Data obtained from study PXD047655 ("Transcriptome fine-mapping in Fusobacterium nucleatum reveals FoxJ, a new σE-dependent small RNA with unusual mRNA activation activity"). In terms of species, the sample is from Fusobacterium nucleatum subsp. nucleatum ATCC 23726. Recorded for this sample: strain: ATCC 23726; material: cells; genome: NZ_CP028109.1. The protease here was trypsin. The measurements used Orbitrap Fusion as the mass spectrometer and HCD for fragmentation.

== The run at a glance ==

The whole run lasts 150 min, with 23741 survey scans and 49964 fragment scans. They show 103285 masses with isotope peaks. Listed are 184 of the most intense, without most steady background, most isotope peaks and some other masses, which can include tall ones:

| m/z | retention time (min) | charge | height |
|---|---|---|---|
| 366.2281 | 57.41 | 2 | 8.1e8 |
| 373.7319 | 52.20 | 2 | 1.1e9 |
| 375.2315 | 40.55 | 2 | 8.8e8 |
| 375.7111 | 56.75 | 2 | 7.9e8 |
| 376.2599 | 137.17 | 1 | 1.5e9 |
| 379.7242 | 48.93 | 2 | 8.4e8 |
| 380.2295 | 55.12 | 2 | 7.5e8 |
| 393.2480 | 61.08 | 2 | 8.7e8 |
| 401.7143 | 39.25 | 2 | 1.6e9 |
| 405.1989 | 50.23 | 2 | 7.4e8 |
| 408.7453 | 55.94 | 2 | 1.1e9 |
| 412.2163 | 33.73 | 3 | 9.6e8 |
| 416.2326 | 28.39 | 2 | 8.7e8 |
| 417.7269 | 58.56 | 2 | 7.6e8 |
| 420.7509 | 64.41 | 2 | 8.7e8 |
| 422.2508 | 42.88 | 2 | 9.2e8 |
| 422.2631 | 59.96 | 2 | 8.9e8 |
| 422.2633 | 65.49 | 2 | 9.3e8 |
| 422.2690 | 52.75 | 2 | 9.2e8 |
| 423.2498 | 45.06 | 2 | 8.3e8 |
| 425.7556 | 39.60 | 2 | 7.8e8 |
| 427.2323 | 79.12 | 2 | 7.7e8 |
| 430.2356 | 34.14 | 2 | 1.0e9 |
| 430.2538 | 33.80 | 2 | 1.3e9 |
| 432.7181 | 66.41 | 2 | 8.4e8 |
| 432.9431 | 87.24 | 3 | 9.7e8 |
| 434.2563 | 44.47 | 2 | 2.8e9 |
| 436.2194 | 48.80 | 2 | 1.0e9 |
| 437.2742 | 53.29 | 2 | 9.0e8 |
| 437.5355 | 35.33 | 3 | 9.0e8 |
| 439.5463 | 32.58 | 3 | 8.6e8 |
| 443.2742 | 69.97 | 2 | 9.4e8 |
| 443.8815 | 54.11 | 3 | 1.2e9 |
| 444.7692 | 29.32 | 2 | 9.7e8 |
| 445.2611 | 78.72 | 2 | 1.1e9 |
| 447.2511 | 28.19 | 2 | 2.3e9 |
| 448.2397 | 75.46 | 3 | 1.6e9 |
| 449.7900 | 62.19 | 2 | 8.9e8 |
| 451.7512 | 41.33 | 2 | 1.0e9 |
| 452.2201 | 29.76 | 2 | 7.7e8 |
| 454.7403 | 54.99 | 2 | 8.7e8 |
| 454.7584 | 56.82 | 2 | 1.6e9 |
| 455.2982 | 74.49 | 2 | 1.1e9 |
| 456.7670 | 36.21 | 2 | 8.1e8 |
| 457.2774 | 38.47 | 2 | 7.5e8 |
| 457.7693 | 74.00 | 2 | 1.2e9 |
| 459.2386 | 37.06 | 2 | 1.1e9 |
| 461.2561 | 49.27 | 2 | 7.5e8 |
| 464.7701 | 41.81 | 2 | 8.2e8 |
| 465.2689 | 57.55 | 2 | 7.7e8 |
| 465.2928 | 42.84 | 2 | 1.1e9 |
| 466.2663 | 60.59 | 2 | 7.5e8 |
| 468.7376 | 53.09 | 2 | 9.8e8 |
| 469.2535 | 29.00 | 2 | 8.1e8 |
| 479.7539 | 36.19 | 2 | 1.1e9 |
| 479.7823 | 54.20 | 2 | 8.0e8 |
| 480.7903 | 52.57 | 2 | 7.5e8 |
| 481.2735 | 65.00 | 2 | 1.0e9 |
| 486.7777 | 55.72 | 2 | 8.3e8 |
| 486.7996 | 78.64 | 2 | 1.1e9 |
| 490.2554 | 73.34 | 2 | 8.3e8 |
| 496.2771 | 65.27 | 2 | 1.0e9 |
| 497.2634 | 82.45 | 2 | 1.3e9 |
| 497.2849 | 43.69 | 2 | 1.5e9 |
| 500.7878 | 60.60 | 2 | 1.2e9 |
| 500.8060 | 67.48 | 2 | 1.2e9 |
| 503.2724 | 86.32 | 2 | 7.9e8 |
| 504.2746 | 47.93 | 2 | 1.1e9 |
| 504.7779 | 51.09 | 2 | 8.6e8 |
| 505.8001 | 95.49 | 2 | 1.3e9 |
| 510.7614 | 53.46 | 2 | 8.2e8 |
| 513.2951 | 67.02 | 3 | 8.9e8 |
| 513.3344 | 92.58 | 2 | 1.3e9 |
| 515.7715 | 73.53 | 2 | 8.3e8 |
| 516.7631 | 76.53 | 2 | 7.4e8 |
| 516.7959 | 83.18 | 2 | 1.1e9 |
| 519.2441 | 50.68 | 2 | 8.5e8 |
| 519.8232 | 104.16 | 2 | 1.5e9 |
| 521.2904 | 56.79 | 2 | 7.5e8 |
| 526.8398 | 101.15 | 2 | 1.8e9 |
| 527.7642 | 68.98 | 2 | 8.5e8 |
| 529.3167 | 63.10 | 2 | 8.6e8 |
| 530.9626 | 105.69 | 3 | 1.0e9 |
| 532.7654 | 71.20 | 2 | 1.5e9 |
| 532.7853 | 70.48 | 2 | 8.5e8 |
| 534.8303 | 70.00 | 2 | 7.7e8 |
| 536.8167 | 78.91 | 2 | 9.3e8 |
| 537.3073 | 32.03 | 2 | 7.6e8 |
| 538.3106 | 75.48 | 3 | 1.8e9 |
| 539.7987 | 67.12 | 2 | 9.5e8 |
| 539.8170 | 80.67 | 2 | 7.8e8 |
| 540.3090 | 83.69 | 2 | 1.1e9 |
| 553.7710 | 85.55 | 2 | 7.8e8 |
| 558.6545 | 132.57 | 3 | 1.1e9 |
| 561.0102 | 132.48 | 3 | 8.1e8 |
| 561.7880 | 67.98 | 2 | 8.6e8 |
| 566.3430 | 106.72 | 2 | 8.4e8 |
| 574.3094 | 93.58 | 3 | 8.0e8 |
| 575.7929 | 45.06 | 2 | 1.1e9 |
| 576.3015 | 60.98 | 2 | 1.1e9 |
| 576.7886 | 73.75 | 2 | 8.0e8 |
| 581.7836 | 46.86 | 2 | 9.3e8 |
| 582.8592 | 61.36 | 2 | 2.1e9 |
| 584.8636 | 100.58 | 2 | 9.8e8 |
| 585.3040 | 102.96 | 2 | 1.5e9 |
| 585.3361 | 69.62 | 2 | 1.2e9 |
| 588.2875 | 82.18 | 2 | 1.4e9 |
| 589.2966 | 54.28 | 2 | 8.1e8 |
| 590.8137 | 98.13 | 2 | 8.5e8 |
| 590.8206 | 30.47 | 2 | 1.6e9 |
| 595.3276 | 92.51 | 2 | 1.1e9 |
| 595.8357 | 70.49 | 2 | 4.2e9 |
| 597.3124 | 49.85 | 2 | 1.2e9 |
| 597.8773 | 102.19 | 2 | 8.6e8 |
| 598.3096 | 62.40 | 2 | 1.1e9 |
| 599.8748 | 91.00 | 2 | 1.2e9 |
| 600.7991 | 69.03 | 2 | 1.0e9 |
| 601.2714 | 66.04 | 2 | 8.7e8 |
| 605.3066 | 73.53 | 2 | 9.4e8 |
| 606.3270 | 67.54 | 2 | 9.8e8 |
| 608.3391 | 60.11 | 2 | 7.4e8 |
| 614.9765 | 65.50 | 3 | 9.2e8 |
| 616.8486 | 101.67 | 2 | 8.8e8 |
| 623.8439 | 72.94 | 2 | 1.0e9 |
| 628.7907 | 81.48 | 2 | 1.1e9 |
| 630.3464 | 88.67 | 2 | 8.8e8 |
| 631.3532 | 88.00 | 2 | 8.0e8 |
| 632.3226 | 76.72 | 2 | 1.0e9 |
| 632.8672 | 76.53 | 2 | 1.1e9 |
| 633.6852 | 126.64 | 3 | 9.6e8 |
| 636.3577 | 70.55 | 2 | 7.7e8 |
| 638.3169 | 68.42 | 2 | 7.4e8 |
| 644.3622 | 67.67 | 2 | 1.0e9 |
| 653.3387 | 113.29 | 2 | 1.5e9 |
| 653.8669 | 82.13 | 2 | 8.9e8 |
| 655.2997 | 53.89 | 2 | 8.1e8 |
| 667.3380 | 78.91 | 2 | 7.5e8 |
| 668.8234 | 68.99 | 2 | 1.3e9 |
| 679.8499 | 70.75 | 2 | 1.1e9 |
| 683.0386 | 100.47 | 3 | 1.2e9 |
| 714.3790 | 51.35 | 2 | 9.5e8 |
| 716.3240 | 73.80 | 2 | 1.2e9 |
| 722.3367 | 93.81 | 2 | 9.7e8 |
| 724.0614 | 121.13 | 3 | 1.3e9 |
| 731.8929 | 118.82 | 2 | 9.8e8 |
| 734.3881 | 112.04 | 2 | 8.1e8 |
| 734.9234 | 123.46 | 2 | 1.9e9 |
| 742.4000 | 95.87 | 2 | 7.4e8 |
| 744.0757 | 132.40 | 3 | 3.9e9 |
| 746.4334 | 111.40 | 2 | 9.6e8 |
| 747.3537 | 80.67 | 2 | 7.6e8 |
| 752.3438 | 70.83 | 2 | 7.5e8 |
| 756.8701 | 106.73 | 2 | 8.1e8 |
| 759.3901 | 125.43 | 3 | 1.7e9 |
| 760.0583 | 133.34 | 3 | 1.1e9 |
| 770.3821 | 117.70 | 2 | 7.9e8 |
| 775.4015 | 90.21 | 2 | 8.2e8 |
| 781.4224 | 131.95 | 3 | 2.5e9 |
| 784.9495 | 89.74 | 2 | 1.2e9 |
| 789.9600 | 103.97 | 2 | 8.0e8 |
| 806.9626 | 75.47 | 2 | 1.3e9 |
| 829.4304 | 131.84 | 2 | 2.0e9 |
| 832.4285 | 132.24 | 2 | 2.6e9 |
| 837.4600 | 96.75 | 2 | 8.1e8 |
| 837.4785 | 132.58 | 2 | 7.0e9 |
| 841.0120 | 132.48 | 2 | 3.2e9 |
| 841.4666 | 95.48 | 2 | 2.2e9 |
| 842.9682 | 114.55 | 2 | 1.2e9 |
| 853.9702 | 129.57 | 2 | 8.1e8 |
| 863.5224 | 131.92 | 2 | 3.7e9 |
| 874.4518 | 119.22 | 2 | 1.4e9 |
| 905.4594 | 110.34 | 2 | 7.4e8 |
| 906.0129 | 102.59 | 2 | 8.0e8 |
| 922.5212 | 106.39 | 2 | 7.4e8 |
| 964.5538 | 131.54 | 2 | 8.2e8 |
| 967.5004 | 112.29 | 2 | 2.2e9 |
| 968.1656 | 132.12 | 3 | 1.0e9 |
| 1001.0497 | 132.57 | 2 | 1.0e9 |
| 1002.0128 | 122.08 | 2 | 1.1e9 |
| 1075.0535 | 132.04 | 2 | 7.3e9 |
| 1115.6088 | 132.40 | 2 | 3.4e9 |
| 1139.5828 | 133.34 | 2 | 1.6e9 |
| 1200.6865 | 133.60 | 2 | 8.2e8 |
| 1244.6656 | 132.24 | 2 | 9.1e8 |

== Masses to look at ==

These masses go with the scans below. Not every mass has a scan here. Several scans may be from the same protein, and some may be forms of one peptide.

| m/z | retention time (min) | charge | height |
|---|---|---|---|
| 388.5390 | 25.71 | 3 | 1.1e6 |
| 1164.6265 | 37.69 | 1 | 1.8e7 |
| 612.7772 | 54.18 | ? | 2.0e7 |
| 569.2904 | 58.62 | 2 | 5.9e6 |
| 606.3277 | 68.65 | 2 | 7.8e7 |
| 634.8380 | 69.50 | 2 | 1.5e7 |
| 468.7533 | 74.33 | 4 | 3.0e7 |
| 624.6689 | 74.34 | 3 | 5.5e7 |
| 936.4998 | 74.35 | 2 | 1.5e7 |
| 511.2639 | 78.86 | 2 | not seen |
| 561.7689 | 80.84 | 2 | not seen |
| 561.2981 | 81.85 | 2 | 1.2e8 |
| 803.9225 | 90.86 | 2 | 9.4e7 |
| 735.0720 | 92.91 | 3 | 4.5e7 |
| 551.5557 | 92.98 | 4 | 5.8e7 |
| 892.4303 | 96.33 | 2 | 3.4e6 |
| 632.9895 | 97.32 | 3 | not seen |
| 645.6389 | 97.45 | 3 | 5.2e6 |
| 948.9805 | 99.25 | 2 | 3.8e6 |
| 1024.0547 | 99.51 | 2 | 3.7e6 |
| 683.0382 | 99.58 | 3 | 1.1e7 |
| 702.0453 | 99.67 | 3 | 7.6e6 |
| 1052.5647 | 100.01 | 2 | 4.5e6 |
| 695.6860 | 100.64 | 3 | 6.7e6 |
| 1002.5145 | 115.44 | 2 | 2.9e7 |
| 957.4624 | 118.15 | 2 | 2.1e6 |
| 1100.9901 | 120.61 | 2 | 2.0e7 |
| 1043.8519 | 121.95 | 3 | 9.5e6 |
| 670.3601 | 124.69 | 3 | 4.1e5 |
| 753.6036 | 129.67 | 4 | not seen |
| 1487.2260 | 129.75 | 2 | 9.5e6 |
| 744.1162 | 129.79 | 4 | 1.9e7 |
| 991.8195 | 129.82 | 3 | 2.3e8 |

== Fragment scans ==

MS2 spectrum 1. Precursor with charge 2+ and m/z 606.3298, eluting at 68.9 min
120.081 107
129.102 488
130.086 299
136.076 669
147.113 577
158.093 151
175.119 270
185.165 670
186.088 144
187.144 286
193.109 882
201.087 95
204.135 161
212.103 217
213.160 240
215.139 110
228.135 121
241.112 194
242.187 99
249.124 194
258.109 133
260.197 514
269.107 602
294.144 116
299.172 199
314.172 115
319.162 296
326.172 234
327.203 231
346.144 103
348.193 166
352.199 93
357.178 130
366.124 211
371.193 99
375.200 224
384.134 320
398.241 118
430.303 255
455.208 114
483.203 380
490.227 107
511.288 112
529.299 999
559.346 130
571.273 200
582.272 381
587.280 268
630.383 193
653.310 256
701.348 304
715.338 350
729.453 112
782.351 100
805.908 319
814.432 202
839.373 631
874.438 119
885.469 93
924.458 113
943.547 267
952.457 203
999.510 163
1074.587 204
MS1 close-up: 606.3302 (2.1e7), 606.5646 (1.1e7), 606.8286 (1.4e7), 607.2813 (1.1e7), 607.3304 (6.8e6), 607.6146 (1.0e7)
Fragment matches: [(839.373, "b8"), (269.107, "b2"), (147.113, "y1"), (260.197, "y2"), (129.102, "y1-18"), (582.272, "b5"), (483.203, "b4"), (384.134, "b3"), (130.086, "y1-17"), (943.547, "y9"), (653.310, "b6"), (430.303, "y4"), (366.124, "b3-18"), (1074.587, "y10"), (952.457, "b9"), (241.112, "a2"), (630.383, "y6"), (258.109, "int. AEG"), (559.346, "y5"), (357.178, "int. VAEG"), (314.172, "int. DVV"), (455.208, "a4"), (924.458, "a9"), (729.453, "y7"), (346.144, "int. MDV"), (782.351, "b7"), (371.193, "int. AEGI"), (242.187, "y2-18")]
Ranked matches:
  HMDVVAEGIIK, 99%
Likely interfering peptide: EYKPFNYYGAPDAER, 3+, precursor 607.28. Ions: y1 175.119, y3 375.200, y4 490.227, y5 587.280, y7 715.338

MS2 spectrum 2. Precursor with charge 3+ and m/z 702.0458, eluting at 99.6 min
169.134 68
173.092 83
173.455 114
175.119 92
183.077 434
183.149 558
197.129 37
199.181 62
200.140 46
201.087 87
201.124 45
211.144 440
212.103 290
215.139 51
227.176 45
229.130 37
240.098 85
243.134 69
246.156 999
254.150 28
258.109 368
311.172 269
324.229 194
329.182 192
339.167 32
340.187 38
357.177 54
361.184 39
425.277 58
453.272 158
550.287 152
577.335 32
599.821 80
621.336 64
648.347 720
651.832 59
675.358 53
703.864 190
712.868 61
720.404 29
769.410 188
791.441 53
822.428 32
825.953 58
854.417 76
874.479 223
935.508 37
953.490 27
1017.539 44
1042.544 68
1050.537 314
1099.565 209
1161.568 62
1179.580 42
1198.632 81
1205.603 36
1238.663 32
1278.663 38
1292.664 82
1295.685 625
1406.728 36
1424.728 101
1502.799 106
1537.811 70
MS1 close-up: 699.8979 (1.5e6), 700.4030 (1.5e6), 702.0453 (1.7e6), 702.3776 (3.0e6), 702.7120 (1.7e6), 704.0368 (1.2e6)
Fragment matches: [(246.156, "y2"), (648.347, "y12^2"), (1295.685, "y12"), (183.149, "int. PI-28"), (211.144, "int. PI"), (183.077, "b2-18"), (258.109, "b3"), (311.172, "y5^2"), (874.479, "y16^2"), (1099.565, "y10"), (324.229, "int. PIL"), (329.182, "a4"), (703.864, "y13-18^2"), (769.410, "y14^2"), (453.272, "int. PILE"), (550.287, "y10^2"), (1424.728, "y13"), (175.119, "y1"), (201.087, "b2"), (240.098, "b3-18"), (173.092, "a2"), (1198.632, "y11"), (599.821, "y11^2"), (1537.811, "y14"), (243.134, "int. LE"), (1042.544, "y9"), (169.134, "int. VP-28"), (621.336, "y5"), (199.181, "int. IL-28"), (712.868, "y13^2"), (825.953, "y15^2"), (357.177, "b4"), (791.441, "y7"), (215.139, "int. LE-28"), (227.176, "int. IL"), (361.184, "y3"), (1278.663, "y12-17"), (340.187, "int. LEP"), (229.130, "y2-17"), (197.129, "int. VP"), (1406.728, "y13-18"), (339.167, "b4-18"), (720.404, "y6"), (254.150, "int. GVP")]
Ranked matches:
  EAGVPILEPVGGH(cam)AVFLDAR, 75%

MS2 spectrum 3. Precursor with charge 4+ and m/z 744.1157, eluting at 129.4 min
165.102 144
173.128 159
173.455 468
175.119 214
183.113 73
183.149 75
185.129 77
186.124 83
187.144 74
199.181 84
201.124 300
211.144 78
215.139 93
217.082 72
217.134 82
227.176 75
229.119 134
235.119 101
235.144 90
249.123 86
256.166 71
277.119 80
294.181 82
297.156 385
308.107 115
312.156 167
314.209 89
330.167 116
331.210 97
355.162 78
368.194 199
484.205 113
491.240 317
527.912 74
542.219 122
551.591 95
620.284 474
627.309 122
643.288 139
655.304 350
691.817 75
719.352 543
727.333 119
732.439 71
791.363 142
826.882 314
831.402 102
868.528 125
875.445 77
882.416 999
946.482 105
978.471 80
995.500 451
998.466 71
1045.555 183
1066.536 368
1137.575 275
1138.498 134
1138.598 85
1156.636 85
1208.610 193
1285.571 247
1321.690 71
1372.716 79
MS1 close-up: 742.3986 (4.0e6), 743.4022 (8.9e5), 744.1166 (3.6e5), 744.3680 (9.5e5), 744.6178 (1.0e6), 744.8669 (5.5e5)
Fragment matches: [(882.416, "y7"), (719.352, "y6"), (620.284, "y5"), (995.500, "y8"), (297.156, "int. PAQ"), (1066.536, "y9"), (655.304, "b5"), (491.240, "y4"), (826.882, "b14^2"), (201.124, "int. VE-28"), (1137.575, "y10"), (1285.571, "b10"), (175.119, "y1"), (368.194, "int. PAQA"), (1208.610, "y11"), (791.363, "b13^2"), (643.288, "b10^2"), (1138.498, "b9"), (229.119, "int. VE"), (542.219, "b4"), (627.309, "a5"), (727.333, "b12^2"), (308.107, "b2"), (484.205, "int. PQEE"), (235.119, "int. PH"), (331.210, "y3"), (249.123, "int. EF-28"), (277.119, "int. EF"), (978.471, "y8-17"), (211.144, "int. IP"), (355.162, "int. PQE"), (185.129, "int. AL"), (691.817, "b11^2"), (183.149, "int. IP-28"), (256.166, "int. ALA"), (1321.690, "y12")]
Ranked matches:
  FC(cam)PHIPQEEFPAQALAAAIYVEC(cam)GVR, 99%

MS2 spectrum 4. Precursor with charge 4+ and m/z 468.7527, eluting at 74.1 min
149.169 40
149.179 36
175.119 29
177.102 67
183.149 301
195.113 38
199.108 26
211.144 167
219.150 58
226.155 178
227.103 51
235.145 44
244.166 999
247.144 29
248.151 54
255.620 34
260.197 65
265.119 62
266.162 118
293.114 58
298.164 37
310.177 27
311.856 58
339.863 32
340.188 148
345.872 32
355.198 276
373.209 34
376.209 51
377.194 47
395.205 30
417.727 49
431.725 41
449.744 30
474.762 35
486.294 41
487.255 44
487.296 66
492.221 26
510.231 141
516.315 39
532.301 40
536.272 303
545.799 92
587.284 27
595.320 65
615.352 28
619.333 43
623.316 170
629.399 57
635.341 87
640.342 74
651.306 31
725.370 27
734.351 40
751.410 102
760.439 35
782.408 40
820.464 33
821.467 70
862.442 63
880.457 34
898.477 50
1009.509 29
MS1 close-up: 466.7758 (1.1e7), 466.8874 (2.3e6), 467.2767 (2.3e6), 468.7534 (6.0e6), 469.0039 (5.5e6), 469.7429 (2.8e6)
Fragment matches: [(244.166, "y2"), (536.272, "y4"), (183.149, "int. PL-28"), (355.198, "y3-18"), (226.155, "y2-18"), (623.316, "b5"), (211.144, "int. PL"), (340.188, "int. PLE"), (510.231, "b4"), (266.162, "b2"), (751.410, "b6"), (545.799, "b9^2"), (635.341, "y5"), (595.320, "a5"), (265.119, "int. YE-28"), (293.114, "int. YE"), (219.150, "int. FV-28"), (248.151, "b2-18"), (227.103, "int. EP"), (376.209, "b6^2"), (377.194, "b3-18"), (487.255, "int. PLEF"), (619.333, "b10^2"), (782.408, "y6"), (255.620, "b4^2"), (373.209, "y3"), (395.205, "b3"), (247.144, "int. FV"), (199.108, "int. EP-28"), (492.221, "b4-18")]
Ranked matches:
  HKEDIKPLEFVYEPK, 99%

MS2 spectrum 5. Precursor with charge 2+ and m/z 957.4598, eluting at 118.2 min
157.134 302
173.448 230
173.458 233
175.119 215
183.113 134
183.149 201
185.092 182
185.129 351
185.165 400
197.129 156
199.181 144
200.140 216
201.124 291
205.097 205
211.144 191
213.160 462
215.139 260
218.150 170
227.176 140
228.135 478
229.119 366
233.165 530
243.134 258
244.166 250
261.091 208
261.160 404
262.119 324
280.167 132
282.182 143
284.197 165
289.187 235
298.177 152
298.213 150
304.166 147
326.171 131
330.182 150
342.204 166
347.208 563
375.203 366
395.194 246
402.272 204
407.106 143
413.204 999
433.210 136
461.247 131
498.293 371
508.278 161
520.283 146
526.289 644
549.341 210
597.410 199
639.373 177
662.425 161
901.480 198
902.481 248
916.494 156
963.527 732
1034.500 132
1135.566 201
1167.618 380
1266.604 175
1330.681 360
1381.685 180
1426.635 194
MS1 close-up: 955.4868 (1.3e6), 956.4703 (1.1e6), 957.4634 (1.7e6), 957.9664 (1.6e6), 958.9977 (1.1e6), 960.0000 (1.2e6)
Fragment matches: [(347.208, "a4"), (228.135, "b3"), (375.203, "b4"), (201.124, "y2-17"), (289.187, "y3"), (200.140, "a3"), (549.341, "y5"), (402.272, "y4"), (1135.566, "y10"), (1426.635, "y12"), (1266.604, "y11"), (218.150, "y2"), (662.425, "y6")]
Ranked matches:
  IGGFLC(cam)MNDEDLFLAAK, 99%

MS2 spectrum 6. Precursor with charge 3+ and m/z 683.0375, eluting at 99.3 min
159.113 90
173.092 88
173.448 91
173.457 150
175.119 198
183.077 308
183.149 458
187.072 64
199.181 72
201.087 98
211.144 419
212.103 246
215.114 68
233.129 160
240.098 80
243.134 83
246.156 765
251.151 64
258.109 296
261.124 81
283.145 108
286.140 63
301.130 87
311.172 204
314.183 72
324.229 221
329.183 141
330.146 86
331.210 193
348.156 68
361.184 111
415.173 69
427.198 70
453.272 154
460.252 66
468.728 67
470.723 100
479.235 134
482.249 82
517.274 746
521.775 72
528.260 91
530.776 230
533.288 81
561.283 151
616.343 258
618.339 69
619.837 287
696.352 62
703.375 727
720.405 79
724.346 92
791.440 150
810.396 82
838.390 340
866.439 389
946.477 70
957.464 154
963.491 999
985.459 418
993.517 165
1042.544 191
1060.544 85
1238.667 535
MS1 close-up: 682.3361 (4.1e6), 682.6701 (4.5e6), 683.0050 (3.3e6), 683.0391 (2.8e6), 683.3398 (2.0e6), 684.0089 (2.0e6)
Fragment matches: [(246.156, "y2"), (703.375, "y6-17"), (1238.667, "y12"), (183.077, "b2-18"), (258.109, "b3"), (619.837, "y12^2"), (324.229, "int. PIL"), (311.172, "y5^2"), (175.119, "y1"), (1042.544, "y10"), (453.272, "int. PILE"), (791.440, "y7"), (361.184, "y3"), (201.087, "b2"), (173.092, "a2"), (240.098, "b3-18"), (720.405, "y6"), (521.775, "y10^2")]
Ranked matches:
  EAGVPILEPVGGHAVFLDAR, 99%
Likely interfering peptide: FYLHYNFPPYSVGEVGR, 3+, precursor 682.34. Ions: y3 331.210, y4 460.252, y5 517.274, b4 561.283, y6 616.343, b5 724.346, b6 838.390, y8 866.439, y9 963.491, b7 985.459, y10 1060.544

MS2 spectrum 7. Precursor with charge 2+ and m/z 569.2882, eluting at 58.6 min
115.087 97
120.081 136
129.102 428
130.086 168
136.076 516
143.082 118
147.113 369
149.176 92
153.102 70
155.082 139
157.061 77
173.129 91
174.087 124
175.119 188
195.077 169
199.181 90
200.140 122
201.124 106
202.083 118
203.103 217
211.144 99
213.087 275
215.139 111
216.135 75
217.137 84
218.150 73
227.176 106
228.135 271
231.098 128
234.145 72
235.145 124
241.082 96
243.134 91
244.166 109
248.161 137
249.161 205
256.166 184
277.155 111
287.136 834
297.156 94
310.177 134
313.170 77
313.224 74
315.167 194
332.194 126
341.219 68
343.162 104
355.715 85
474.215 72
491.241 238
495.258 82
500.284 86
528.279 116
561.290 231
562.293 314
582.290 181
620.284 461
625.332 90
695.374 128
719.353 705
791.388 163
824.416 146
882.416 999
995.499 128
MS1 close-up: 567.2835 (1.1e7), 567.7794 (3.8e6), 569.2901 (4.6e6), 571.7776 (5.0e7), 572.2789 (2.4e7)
Against scan 3, the neutral mass is about 1835.87 Da lighter. The peaks in common include scan 3's y1, y4, y5, y6, y7 and y8.
Fragment matches: [(882.416, "y7"), (719.353, "y6"), (136.076, "imm. Y"), (620.284, "y5"), (491.241, "y4"), (175.119, "y1"), (256.166, "b3"), (995.499, "y8"), (143.082, "b2"), (115.087, "a2"), (500.284, "b5-18"), (474.215, "y4-17")]
Ranked matches:
  AAIYVEC(cam)GVR, 99%

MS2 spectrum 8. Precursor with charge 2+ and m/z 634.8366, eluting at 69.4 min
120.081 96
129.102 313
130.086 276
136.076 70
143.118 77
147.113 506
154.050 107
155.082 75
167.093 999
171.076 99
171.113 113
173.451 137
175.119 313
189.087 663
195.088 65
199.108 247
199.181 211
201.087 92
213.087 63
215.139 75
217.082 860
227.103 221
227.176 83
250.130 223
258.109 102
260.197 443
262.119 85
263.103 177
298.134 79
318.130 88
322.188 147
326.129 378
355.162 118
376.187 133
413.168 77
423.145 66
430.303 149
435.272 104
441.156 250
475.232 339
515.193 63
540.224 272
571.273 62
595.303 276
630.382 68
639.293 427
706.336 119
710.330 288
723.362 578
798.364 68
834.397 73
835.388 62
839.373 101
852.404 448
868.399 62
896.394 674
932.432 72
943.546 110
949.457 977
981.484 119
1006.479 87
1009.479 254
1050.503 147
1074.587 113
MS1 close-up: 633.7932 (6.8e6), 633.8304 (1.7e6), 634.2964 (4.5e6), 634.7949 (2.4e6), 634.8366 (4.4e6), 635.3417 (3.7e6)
Relative to scan 1, the neutral mass is about 57.01 Da heavier. Shared peaks include that scan's y1, y2, y4, y6, y9 and y10. Shifted by that mass: scan 1's b2 to 326.129, b3 to 441.156, b4 to 540.224, b5 to 639.293, b6 to 710.330.
Fragment matches: [(167.093, "a1"), (896.394, "b8"), (147.113, "y1"), (260.197, "y2"), (639.293, "b5"), (326.129, "b2"), (129.102, "y1-18"), (710.330, "b6"), (130.086, "y1-17"), (540.224, "b4"), (1009.479, "b9"), (441.156, "b3"), (430.303, "y4"), (981.484, "a9"), (1074.587, "y10"), (943.546, "y9"), (258.109, "int. AEG"), (839.373, "b7"), (298.134, "a2"), (630.382, "y6"), (423.145, "b3-18"), (868.399, "a8")]
Ranked matches:
  H(cam)MDVVAEGIIK, 85%

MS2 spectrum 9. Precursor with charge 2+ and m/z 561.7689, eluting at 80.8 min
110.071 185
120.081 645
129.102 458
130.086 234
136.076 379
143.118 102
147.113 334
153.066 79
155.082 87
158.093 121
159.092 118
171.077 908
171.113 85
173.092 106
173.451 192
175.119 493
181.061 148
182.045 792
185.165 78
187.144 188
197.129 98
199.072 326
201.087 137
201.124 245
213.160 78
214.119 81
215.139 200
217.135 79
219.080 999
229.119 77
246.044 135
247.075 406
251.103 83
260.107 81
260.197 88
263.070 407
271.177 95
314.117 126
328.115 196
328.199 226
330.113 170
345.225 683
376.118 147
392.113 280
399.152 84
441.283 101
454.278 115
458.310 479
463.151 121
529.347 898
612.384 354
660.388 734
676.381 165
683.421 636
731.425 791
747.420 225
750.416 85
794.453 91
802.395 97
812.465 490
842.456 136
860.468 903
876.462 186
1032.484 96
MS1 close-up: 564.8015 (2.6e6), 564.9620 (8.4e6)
Fragment matches: [(860.468, "y8"), (529.347, "y5"), (731.425, "y7"), (660.388, "y6"), (345.225, "y3"), (175.119, "y1"), (458.310, "y4"), (263.070, "b2"), (199.072, "b2-64"), (392.113, "b3"), (328.199, "y3-17"), (328.115, "b3-64"), (842.456, "y8-18"), (158.093, "y1-17"), (463.151, "b4"), (441.283, "y4-17"), (271.177, "y2-17"), (399.152, "b4-64")]
Ranked matches:
  DM(ox)EAMAIGLR, 99%

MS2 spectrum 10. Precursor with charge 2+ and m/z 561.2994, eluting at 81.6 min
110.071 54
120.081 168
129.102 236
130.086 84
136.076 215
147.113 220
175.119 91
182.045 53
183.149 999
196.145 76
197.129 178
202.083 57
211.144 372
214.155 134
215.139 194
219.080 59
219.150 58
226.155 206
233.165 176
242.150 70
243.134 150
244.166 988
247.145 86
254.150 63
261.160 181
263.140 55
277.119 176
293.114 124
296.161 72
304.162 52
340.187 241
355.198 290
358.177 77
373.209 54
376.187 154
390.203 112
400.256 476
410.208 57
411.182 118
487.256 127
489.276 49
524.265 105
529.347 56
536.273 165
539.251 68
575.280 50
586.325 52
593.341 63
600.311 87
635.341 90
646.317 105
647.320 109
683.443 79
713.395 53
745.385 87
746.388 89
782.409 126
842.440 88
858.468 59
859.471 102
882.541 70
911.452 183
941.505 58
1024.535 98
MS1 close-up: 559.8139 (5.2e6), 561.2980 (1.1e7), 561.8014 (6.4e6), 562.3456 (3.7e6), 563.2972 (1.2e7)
Compared with scan 4, the neutral mass is about 750.40 Da lighter. The peaks in common include that scan's y2, y3, y4, y5 and y6.
Fragment matches: [(183.149, "a2"), (244.166, "y2"), (211.144, "b2"), (355.198, "y3-18"), (340.187, "b3"), (129.102, "y1-18"), (147.113, "y1"), (136.076, "imm. Y"), (226.155, "y2-18"), (215.139, "int. LE-28"), (911.452, "y7"), (277.119, "int. EF"), (120.081, "imm. F"), (536.273, "y4"), (376.187, "int. EFV"), (243.134, "int. LE"), (487.256, "b4"), (782.409, "y6"), (293.114, "int. YE"), (390.203, "int. LEF"), (1024.535, "y8"), (635.341, "y5"), (247.145, "int. FV"), (130.086, "y1-17"), (358.177, "int. EFV-18"), (539.251, "int. EFVY"), (219.150, "int. FV-28"), (410.208, "int. FVY"), (263.140, "int. VY"), (373.209, "y3"), (586.325, "b5")]
Ranked matches:
  PLEFVYEPK, 99%

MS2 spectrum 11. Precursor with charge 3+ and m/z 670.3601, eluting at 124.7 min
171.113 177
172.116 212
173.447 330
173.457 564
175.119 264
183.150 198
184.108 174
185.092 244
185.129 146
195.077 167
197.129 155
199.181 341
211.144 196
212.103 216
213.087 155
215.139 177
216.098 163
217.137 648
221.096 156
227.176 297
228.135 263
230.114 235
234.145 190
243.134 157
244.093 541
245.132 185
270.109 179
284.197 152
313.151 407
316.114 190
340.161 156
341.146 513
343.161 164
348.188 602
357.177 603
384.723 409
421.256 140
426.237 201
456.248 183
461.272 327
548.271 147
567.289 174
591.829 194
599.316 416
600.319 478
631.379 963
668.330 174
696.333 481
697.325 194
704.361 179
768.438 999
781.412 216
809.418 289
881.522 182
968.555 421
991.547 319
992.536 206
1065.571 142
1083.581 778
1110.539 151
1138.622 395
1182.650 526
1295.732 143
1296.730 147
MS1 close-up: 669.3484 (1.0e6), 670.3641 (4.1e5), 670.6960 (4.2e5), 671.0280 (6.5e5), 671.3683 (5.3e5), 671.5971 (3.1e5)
Fragment matches: [(768.438, "y8"), (631.379, "y7"), (1083.581, "y11"), (357.177, "int. INE"), (348.188, "y4"), (244.093, "int. NE"), (1182.650, "y12"), (341.146, "b4-17"), (696.333, "b7-18"), (968.555, "y10"), (384.723, "y8^2"), (199.181, "int. LI-28"), (461.272, "y5"), (227.176, "int. LI"), (809.418, "b8-18"), (228.135, "int. IN"), (230.114, "b2"), (212.103, "b2-18"), (591.829, "y12^2"), (234.145, "y2"), (456.248, "int. NELV"), (881.522, "y9"), (270.109, "b3-17"), (171.113, "int. GL"), (215.139, "int. EL-28"), (567.289, "b6-18"), (216.098, "int. NE-28"), (243.134, "int. EL"), (340.161, "b4-18"), (213.087, "b2-17"), (284.197, "int. GLI"), (1110.539, "b11-18"), (1296.730, "y13 isotope"), (185.129, "int. AI"), (1295.732, "y13"), (1065.571, "y11-18"), (421.256, "int. IHGL")]
Ranked matches:
  QTGAINELVDSIHGLIGGSK, 99%

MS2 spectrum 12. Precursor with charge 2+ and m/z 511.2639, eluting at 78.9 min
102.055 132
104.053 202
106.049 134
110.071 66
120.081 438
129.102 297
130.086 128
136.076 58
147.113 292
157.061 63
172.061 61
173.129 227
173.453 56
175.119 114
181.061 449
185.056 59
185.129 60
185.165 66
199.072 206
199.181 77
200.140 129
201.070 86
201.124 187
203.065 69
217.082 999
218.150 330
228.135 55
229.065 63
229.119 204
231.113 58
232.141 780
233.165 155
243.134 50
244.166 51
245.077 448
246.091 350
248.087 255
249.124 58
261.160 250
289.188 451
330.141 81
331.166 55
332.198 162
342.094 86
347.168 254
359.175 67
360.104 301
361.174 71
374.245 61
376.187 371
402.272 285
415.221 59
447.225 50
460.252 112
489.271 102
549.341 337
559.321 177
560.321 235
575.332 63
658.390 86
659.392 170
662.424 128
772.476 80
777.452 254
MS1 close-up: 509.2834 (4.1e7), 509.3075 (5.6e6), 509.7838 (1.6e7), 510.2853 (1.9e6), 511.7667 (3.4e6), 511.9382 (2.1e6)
Relative to scan 5, the neutral mass is about 892.39 Da lighter. Recurring here: that scan's y2, y3, y4, y5 and y6.
Fragment matches: [(217.082, "a2"), (289.188, "y3"), (245.077, "b2"), (120.081, "imm. F"), (376.187, "int. DLF"), (549.341, "y5"), (218.150, "y2"), (360.104, "b3"), (129.102, "y1-18"), (147.113, "y1"), (402.272, "y4"), (777.452, "y7"), (201.124, "y2-17"), (332.198, "int. FLA"), (102.055, "imm. E"), (200.140, "y2-18"), (662.424, "y6"), (130.086, "y1-17"), (489.271, "int. DLFL"), (342.094, "b3-18"), (374.245, "int. LFL")]
Ranked matches:
  DEDLFLAAK, 99%

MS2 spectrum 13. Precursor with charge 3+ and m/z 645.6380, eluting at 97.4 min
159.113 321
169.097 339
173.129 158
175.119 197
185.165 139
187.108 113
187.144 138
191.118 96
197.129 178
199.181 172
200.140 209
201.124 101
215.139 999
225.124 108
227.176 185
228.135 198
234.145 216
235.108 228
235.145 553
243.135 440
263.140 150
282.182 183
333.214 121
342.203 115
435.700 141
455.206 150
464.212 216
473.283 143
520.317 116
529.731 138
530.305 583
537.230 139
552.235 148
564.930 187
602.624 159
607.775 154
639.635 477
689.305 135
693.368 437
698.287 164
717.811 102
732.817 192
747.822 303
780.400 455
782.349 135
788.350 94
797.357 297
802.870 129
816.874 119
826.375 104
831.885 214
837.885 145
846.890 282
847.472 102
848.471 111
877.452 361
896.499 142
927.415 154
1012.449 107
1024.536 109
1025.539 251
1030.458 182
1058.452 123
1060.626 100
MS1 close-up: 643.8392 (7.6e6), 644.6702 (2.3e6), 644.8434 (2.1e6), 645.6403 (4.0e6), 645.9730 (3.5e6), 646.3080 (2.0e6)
Fragment matches: [(215.139, "a2"), (530.305, "y6"), (235.145, "int. VY-28"), (639.635, "precursor-18^3"), (780.400, "y8"), (243.135, "b2"), (693.368, "y7"), (877.452, "y9"), (747.822, "y14^2"), (797.357, "y15^2"), (846.890, "y16^2"), (228.135, "int. GGL"), (175.119, "y1"), (564.930, "y16^3"), (1030.458, "a9"), (698.287, "y13^2"), (602.624, "y17^3"), (927.415, "b8"), (263.140, "int. VY"), (837.885, "y16-18^2"), (473.283, "y5"), (1058.452, "b9"), (342.203, "b3"), (225.124, "b2-18"), (788.350, "y15-18^2")]
Ranked matches:
  EIVVVYEGMPSYGGLAGR with a calcium ion in place of two protons (+37.947 Da); the site is not settled, 45%
  ELVVVYEGMPSYGGLAGR and a calcium ion in place of two protons (+37.947 Da), position not fixed by the fragments, 45%
I/L variants: identical fragment masses.

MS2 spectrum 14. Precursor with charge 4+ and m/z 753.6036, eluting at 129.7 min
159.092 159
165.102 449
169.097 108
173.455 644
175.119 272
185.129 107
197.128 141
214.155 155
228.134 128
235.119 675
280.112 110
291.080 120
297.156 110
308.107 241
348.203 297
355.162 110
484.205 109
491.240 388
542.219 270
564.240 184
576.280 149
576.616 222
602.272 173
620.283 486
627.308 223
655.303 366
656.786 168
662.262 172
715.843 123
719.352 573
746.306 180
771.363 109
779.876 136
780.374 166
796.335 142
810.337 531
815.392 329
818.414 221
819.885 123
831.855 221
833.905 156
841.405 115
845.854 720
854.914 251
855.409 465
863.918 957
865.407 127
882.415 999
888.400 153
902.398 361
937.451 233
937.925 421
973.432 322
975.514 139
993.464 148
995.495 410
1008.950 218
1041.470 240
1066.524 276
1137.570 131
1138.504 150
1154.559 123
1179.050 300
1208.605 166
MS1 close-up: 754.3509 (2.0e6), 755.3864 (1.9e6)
Fragment matches: no assignments
Ranked matches: not identified

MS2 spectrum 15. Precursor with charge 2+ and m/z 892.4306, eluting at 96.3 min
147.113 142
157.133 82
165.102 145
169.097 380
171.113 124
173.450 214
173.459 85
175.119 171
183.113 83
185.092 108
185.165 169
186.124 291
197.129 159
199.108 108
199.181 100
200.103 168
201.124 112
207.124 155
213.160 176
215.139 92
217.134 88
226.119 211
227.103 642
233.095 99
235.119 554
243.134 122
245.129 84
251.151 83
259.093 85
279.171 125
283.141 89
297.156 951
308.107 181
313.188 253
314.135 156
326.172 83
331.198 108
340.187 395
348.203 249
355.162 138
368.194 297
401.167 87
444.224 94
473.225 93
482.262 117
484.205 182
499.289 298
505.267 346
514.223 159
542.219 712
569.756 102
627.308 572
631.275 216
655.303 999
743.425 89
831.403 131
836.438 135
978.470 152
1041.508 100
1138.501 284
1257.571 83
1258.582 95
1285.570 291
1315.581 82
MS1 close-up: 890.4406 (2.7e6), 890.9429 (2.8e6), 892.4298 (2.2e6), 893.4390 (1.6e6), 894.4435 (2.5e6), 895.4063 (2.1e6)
Against scan 3, this peptide measures about 1189.59 Da lighter. Shared peaks include that scan's b2, b4, b5, b9 and b10.
Fragment matches: [(655.303, "b5"), (297.156, "int. PAQ"), (542.219, "b4"), (627.308, "a5"), (499.289, "y5"), (368.194, "int. PAQA"), (1285.570, "b10"), (1138.501, "b9"), (313.188, "y3-18"), (348.203, "int. PHI"), (631.275, "int. PQEEF"), (484.205, "int. PQEE"), (308.107, "b2"), (514.223, "a4"), (355.162, "int. PQE"), (482.262, "y5-17"), (331.198, "y3"), (569.756, "b9^2"), (1258.582, "a10 isotope"), (444.224, "int. FPAQ"), (1257.571, "a10")]
Ranked matches:
  FC(cam)PHIPQEEFPAQAL, 80%

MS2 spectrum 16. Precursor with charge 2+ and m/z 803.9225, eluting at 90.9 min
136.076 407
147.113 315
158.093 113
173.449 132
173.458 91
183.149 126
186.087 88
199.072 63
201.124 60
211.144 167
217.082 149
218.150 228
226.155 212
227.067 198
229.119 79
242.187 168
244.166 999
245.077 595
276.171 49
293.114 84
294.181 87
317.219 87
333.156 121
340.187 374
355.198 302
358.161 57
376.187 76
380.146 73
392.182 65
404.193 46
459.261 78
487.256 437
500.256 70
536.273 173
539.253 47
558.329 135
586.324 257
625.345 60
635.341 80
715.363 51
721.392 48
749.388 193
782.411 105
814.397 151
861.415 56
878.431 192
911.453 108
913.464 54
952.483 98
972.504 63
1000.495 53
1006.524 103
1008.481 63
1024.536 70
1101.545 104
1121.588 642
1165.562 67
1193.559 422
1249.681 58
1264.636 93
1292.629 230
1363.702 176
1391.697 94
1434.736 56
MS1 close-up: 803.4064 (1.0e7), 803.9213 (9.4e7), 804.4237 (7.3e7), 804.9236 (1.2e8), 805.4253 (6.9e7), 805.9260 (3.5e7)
Compared with scan 4, this peptide measures about 265.15 Da lighter. Shared peaks include that scan's y2, y4, y5 and y6. Shifted by that mass: that scan's b4 to 245.077 (b2 here), b5 to 358.161 (b3 here).
Fragment matches: [(244.166, "y2"), (1121.588, "y9"), (245.077, "b2"), (487.256, "int. PLEF"), (136.076, "imm. Y"), (340.187, "b6-17^2"), (147.113, "y1"), (355.198, "y3-18"), (586.324, "int. PLEFV"), (226.155, "y2-18"), (227.067, "b2-18"), (749.388, "int. PLEFVY"), (536.273, "y4"), (242.187, "int. IK"), (211.144, "int. PL"), (217.082, "a2"), (183.149, "int. PL-28"), (911.453, "y7"), (782.411, "y6"), (1006.524, "y8-18"), (293.114, "int. YE"), (635.341, "y5"), (229.119, "int. DI"), (376.187, "int. EFV"), (1024.536, "y8"), (392.182, "int. VYE"), (972.504, "b8"), (201.124, "int. DI-28"), (625.345, "y10^2"), (1249.681, "y10"), (358.161, "b3"), (539.253, "int. EFVY")]
Ranked matches:
  EDIKPLEFVYEPK, 99%

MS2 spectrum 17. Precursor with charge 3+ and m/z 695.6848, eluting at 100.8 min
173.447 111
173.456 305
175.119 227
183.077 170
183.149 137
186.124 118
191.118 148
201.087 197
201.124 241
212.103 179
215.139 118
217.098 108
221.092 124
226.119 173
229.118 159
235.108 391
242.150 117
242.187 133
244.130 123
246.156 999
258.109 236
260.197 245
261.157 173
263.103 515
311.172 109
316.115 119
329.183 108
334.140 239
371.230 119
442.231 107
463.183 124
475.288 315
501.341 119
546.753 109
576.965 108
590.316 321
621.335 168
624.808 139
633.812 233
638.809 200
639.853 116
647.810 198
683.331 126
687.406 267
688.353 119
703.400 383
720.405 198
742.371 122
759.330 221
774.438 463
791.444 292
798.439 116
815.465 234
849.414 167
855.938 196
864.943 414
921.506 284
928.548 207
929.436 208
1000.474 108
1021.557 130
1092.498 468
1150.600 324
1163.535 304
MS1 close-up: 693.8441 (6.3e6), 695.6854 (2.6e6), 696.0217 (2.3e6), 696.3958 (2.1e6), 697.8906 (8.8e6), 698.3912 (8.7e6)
Fragment matches: [(1092.498, "b9"), (774.438, "y7"), (703.400, "y6"), (590.316, "y5"), (475.288, "y4"), (1163.535, "b10"), (921.506, "y8"), (260.197, "y2"), (334.140, "int. DAF"), (849.414, "b7"), (242.187, "y2-18"), (221.092, "b2"), (371.230, "y3-17"), (311.172, "int. SQL-18"), (546.753, "b9^2"), (329.183, "int. SQL")]
Ranked matches:
  YGITREEQDAFALDSQLK picked at isotope +1, 90%

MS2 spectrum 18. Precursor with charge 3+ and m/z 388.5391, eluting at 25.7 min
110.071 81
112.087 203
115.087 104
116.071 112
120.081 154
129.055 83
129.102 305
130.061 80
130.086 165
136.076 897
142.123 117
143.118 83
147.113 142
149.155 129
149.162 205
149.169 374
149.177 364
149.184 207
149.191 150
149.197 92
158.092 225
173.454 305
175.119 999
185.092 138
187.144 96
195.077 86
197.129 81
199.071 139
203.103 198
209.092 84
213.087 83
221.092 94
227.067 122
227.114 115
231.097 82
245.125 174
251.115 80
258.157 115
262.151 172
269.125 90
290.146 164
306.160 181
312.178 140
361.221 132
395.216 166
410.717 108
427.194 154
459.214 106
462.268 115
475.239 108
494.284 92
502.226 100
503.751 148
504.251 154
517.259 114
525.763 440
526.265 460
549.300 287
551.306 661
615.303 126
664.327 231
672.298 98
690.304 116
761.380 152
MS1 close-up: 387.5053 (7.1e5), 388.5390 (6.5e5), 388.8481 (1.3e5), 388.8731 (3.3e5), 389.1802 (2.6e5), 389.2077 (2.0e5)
Fragment matches: [(175.119, "y1"), (526.265, "y9^2 isotope"), (525.763, "y9^2"), (549.300, "y5"), (664.327, "y6"), (158.092, "y1-17"), (112.087, "imm. R-17"), (245.125, "y2-17"), (262.151, "y2"), (361.221, "y3"), (462.268, "y4"), (475.239, "y8^2"), (410.717, "y7^2"), (502.226, "int. TERD"), (187.144, "a2"), (197.129, "b2-18")]
Ranked matches:
  ITERDSTVSR, 99%

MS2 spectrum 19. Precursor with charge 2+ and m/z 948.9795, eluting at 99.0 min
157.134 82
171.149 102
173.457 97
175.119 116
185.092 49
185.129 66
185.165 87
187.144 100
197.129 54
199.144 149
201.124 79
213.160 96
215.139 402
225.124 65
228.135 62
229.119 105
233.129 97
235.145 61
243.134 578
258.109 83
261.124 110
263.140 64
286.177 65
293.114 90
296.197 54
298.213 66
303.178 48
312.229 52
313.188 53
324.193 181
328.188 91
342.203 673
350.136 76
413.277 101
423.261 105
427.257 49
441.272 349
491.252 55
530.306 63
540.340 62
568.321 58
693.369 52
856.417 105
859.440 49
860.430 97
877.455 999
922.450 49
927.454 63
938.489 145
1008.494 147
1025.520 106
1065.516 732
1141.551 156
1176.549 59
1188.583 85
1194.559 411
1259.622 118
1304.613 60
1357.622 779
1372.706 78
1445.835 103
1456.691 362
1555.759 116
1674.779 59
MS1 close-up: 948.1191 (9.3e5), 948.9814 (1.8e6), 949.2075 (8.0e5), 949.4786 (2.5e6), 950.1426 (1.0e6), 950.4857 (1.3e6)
Fragment matches: [(877.455, "y9"), (1357.622, "y13"), (1065.516, "y11"), (342.203, "b3"), (243.134, "b2"), (1194.559, "y12"), (215.139, "a2"), (1456.691, "y14"), (441.272, "b4"), (324.193, "b3-18"), (199.144, "int. VV"), (1008.494, "y10"), (175.119, "y1"), (1555.759, "y15"), (423.261, "b4-18"), (171.149, "int. VV-28"), (413.277, "a4"), (860.430, "y9-17"), (213.160, "int. IV"), (293.114, "int. YE"), (185.165, "int. IV-28"), (350.136, "int. YEG"), (298.213, "int. VVV"), (225.124, "b2-18"), (263.140, "int. VY"), (530.306, "y6"), (228.135, "int. GGL"), (540.340, "b5"), (235.145, "int. VY-28"), (1176.549, "y12-18"), (491.252, "int. VVYE"), (312.229, "int. IVV"), (693.369, "y7"), (185.092, "int. PS"), (859.440, "y9-18"), (303.178, "y3")]
Ranked matches:
  EIVVVYEGMPSYGGLAGR, 50%
  ELVVVYEGMPSYGGLAGR, 50%
I/L variants: identical fragment masses.
Likely interfering peptide: AIQEAESYNGPSIIIAYSPC(cam)INHGIK, 3+, precursor 949.14. Ions: b2 185.129, b3 313.188, y5 568.321, y8 938.489, y9 1025.520, y10 1188.583, y11 1259.622, y12 1372.706

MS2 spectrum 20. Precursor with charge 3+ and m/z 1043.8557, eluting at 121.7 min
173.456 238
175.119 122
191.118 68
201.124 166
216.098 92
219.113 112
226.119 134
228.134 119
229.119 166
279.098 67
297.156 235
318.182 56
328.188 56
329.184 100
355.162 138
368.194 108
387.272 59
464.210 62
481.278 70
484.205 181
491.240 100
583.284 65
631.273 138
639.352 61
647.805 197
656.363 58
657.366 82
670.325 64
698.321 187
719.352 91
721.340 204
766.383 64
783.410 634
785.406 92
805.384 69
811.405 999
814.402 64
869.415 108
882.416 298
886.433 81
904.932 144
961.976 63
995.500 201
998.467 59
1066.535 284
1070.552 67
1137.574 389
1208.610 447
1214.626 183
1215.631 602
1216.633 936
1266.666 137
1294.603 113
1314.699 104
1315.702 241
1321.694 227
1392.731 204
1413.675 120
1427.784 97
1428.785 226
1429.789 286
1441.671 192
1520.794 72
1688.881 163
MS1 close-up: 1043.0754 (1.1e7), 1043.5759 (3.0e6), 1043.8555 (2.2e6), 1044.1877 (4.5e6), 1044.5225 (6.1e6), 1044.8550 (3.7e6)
Compared with scan 3, the neutral mass is about 156.11 Da heavier. Recurring here: that scan's y4, y6, y7, y8, y9, y10, y11 and y12. Moved by the same mass: that scan's b2 to 464.210 (b3 here), b4 to 698.321 (b5 here), b5 to 811.405 (b6 here), b9 to 1294.603 (b10 here), b10 to 1441.671 (b11 here).
Fragment matches: [(811.405, "b6"), (783.410, "a6"), (1208.610, "y11"), (1137.574, "y10"), (882.416, "y7"), (1066.535, "y9"), (297.156, "int. PAQ"), (1321.694, "y12"), (1392.731, "y13"), (721.340, "b11^2"), (995.500, "y8"), (647.805, "b10^2"), (1441.671, "b11"), (698.321, "b5"), (484.205, "int. PQEE"), (229.119, "int. VE"), (201.124, "int. VE-28"), (1688.881, "y16"), (904.932, "b15^2"), (355.162, "int. PQE"), (631.273, "int. PQEEF"), (226.119, "int. PQ"), (175.119, "y1"), (1413.675, "a11"), (1294.603, "b10"), (368.194, "int. PAQA"), (869.415, "b14^2"), (491.240, "y4"), (719.352, "y6"), (1520.794, "y14"), (481.278, "int. PAQAL"), (805.384, "b13^2"), (583.284, "b9^2"), (670.325, "a5"), (464.210, "b3")]
Ranked matches:
  RFC(cam)PHIPQEEFPAQALAAAIYVEC(cam)GVR, 99%

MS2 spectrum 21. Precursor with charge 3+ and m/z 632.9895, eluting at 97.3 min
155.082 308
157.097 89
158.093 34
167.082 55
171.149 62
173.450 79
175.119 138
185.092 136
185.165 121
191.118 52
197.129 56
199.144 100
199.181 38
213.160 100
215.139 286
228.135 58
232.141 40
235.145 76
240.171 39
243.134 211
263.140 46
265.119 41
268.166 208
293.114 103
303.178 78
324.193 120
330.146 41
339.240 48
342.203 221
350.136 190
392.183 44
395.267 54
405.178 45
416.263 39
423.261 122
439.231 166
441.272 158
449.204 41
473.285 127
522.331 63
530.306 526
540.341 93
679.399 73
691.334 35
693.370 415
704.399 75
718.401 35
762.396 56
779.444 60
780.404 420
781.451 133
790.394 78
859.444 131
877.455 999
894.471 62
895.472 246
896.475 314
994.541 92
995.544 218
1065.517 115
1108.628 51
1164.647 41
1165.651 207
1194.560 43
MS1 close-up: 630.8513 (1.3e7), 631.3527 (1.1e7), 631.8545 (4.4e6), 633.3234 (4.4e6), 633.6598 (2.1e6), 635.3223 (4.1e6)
Fragment matches: [(877.455, "y9"), (530.306, "y6"), (780.404, "y8"), (693.370, "y7"), (215.139, "a2"), (342.203, "b3"), (243.134, "b2"), (350.136, "int. YEG"), (439.231, "y9^2"), (441.272, "b4"), (175.119, "y1"), (185.092, "int. PS"), (859.444, "y9-18"), (473.285, "y5"), (423.261, "b4-18"), (185.165, "int. IV-28"), (324.193, "b3-18"), (1065.517, "y11"), (293.114, "int. YE"), (213.160, "int. IV"), (199.144, "int. VV"), (540.341, "b5"), (157.097, "int. PS-28"), (303.178, "y3"), (235.145, "int. VY-28"), (522.331, "b5-18"), (171.149, "int. VV-28"), (228.135, "int. GGL"), (762.396, "y8-18"), (167.082, "int. PS-18"), (263.140, "int. VY"), (405.178, "int. PSYG"), (392.183, "int. VYE"), (1194.560, "y12"), (449.204, "int. VYEG"), (265.119, "int. YE-28"), (232.141, "y2"), (416.263, "y4"), (158.093, "y1-17")]
Ranked matches:
  EIVVVYEGMPSYGGLAGR, 50%
  ELVVVYEGMPSYGGLAGR, 50%
I/L variants: identical fragment masses.

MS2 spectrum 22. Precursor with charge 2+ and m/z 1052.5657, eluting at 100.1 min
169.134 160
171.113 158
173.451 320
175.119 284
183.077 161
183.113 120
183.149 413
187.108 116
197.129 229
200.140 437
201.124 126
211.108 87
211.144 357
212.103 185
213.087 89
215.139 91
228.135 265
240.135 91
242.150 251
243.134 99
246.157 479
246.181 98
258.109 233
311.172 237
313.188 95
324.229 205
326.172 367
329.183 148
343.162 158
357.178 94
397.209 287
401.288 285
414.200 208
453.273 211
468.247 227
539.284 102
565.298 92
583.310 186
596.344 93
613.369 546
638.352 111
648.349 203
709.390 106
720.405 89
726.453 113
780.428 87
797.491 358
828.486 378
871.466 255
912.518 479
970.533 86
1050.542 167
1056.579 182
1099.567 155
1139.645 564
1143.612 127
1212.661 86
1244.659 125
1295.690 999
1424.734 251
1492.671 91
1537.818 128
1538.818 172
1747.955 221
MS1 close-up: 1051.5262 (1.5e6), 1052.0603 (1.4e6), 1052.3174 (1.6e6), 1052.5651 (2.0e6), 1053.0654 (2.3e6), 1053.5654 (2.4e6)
Fragment matches: [(1295.690, "y12"), (246.157, "y2"), (326.172, "int. EPV"), (175.119, "y1"), (228.135, "int. AGV"), (1424.734, "y13"), (311.172, "int. PVGG"), (258.109, "b3"), (1747.955, "y16"), (453.273, "int. PILE"), (324.229, "int. PIL"), (648.349, "y12^2"), (1538.818, "y14 isotope"), (183.077, "b2-18"), (1099.567, "y10"), (329.183, "a4"), (1537.818, "y14"), (357.178, "b4"), (720.405, "y6")]
Ranked matches:
  EAGVPILEPVGGH(cam)AVFLDAR, 35%

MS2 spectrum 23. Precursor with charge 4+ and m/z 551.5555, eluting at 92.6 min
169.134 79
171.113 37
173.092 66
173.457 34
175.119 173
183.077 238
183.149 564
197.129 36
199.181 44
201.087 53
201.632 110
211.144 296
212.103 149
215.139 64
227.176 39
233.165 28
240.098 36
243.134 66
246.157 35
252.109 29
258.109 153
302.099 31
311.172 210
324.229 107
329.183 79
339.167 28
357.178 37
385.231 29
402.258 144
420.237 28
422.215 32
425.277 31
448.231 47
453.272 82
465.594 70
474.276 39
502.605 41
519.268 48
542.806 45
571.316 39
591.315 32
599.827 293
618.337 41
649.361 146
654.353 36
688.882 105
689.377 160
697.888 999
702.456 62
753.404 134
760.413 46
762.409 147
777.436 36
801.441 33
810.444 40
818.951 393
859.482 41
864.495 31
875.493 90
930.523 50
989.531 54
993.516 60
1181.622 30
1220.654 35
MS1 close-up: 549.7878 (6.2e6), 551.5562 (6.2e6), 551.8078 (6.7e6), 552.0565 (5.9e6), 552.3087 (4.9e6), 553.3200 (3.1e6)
Compared with scan 6, the neutral mass is about 156.10 Da heavier. The peaks in common include that scan's b2, b3 and y1. Moved by the same mass, divided by the ion's charge: that scan's y2 to 402.258 (y3 here), y10^2 to 599.827 (y11^2 here), y12^2 to 697.888 (y13^2 here).
Fragment matches: [(697.888, "y13^2"), (183.149, "int. PI-28"), (818.951, "y15^2"), (211.144, "int. PI"), (599.827, "y11^2"), (183.077, "b2-18"), (311.172, "int. PVGG"), (175.119, "y1"), (689.377, "y13-17^2"), (258.109, "b3"), (762.409, "y14^2"), (649.361, "y12^2"), (402.258, "y3"), (753.404, "y14-18^2"), (201.632, "y3^2"), (324.229, "int. PIL"), (688.882, "y13-18^2"), (875.493, "y16^2"), (453.272, "int. PILE"), (329.183, "a4"), (169.134, "int. VP-28"), (465.594, "y13^3"), (243.134, "int. LE"), (173.092, "a2"), (215.139, "int. LE-28"), (201.087, "b2"), (930.523, "y8-17"), (519.268, "int. PVGGHA"), (448.231, "int. PVGGH"), (760.413, "y6-17"), (542.806, "y9^2"), (199.181, "int. IL-28"), (859.482, "y7-17"), (810.444, "y15-17^2"), (227.176, "int. IL"), (474.276, "y8^2"), (571.316, "y10^2"), (171.113, "int. AV"), (357.178, "b4"), (240.098, "b3-18"), (197.129, "int. VP"), (777.436, "y6"), (591.315, "y11-17^2"), (1181.622, "y11-17"), (385.231, "y3-17"), (252.109, "int. GGH"), (339.167, "b4-18")]
Ranked matches:
  EAGVPILEPVGGHAVFLDARR, 99%

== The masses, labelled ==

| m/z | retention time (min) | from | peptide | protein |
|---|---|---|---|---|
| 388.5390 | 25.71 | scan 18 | ITERDSTVSR | yieG |
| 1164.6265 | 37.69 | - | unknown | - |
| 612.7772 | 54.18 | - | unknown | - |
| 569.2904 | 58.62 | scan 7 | AAIYVEC(cam)GVR | tpl |
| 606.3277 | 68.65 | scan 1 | HMDVVAEGIIK | tpl |
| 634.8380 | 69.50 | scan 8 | H(cam)MDVVAEGIIK | tpl |
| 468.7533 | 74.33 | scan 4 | HKEDIKPLEFVYEPK | tpl |
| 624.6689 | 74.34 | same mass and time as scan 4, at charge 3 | HKEDIKPLEFVYEPK | tpl |
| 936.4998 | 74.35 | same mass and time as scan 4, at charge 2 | HKEDIKPLEFVYEPK | tpl |
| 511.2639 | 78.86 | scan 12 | DEDLFLAAK | tpl |
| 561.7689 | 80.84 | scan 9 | DM(ox)EAMAIGLR | tpl |
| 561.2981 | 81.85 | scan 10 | PLEFVYEPK | tpl |
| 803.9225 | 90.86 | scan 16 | EDIKPLEFVYEPK | tpl |
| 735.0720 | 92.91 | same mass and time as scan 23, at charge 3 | EAGVPILEPVGGHAVFLDARR | tpl |
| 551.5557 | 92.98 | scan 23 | EAGVPILEPVGGHAVFLDARR | tpl |
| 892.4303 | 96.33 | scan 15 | FC(cam)PHIPQEEFPAQAL (uncertain) | tpl, if the peptide is right |
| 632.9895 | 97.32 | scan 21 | EIVVVYEGMPSYGGLAGR (I or L uncertain) | tpl |
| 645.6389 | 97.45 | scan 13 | EIVVVYEGMPSYGGLAGR and a calcium ion in place of two protons (+37.947 Da), position not fixed by the fragments (I or L uncertain) | tpl |
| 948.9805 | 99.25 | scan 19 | EIVVVYEGMPSYGGLAGR (I or L uncertain) | tpl |
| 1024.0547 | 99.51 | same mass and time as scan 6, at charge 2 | EAGVPILEPVGGHAVFLDAR | tpl |
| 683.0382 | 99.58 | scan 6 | EAGVPILEPVGGHAVFLDAR | tpl |
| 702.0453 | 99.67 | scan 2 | EAGVPILEPVGGH(cam)AVFLDAR (uncertain) | tpl, if the peptide is right |
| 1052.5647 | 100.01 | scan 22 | EAGVPILEPVGGH(cam)AVFLDAR (only a guess) | tpl, if the peptide is right |
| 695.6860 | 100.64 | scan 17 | YGITREEQDAFALDSQLK picked at isotope +1 | atoB |
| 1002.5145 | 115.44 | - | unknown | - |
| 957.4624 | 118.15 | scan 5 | IGGFLC(cam)MNDEDLFLAAK | tpl |
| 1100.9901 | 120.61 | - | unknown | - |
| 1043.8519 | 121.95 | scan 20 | RFC(cam)PHIPQEEFPAQALAAAIYVEC(cam)GVR | tpl |
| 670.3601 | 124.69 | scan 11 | QTGAINELVDSIHGLIGGSK | Na+/H+ antiporter family protein (D5RC04) |
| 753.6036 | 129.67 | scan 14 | unknown | - |
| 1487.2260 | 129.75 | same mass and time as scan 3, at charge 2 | FC(cam)PHIPQEEFPAQALAAAIYVEC(cam)GVR | tpl |
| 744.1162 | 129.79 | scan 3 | FC(cam)PHIPQEEFPAQALAAAIYVEC(cam)GVR | tpl |
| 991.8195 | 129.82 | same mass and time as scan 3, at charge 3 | FC(cam)PHIPQEEFPAQALAAAIYVEC(cam)GVR | tpl |

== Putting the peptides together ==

- Scans 1, 3, 4, 5, 6, 7, 8, 9, 10, 12, 13, 16, 19, 20, 21 and 23: 13 peptides of Tyrosine phenol-lyase (tpl, Q8RHM6). These scans cover residues 266-310, 334-380, 419-429 and 433-447 of its 460 residues. Scans 2, 15 and 22 may belong here too.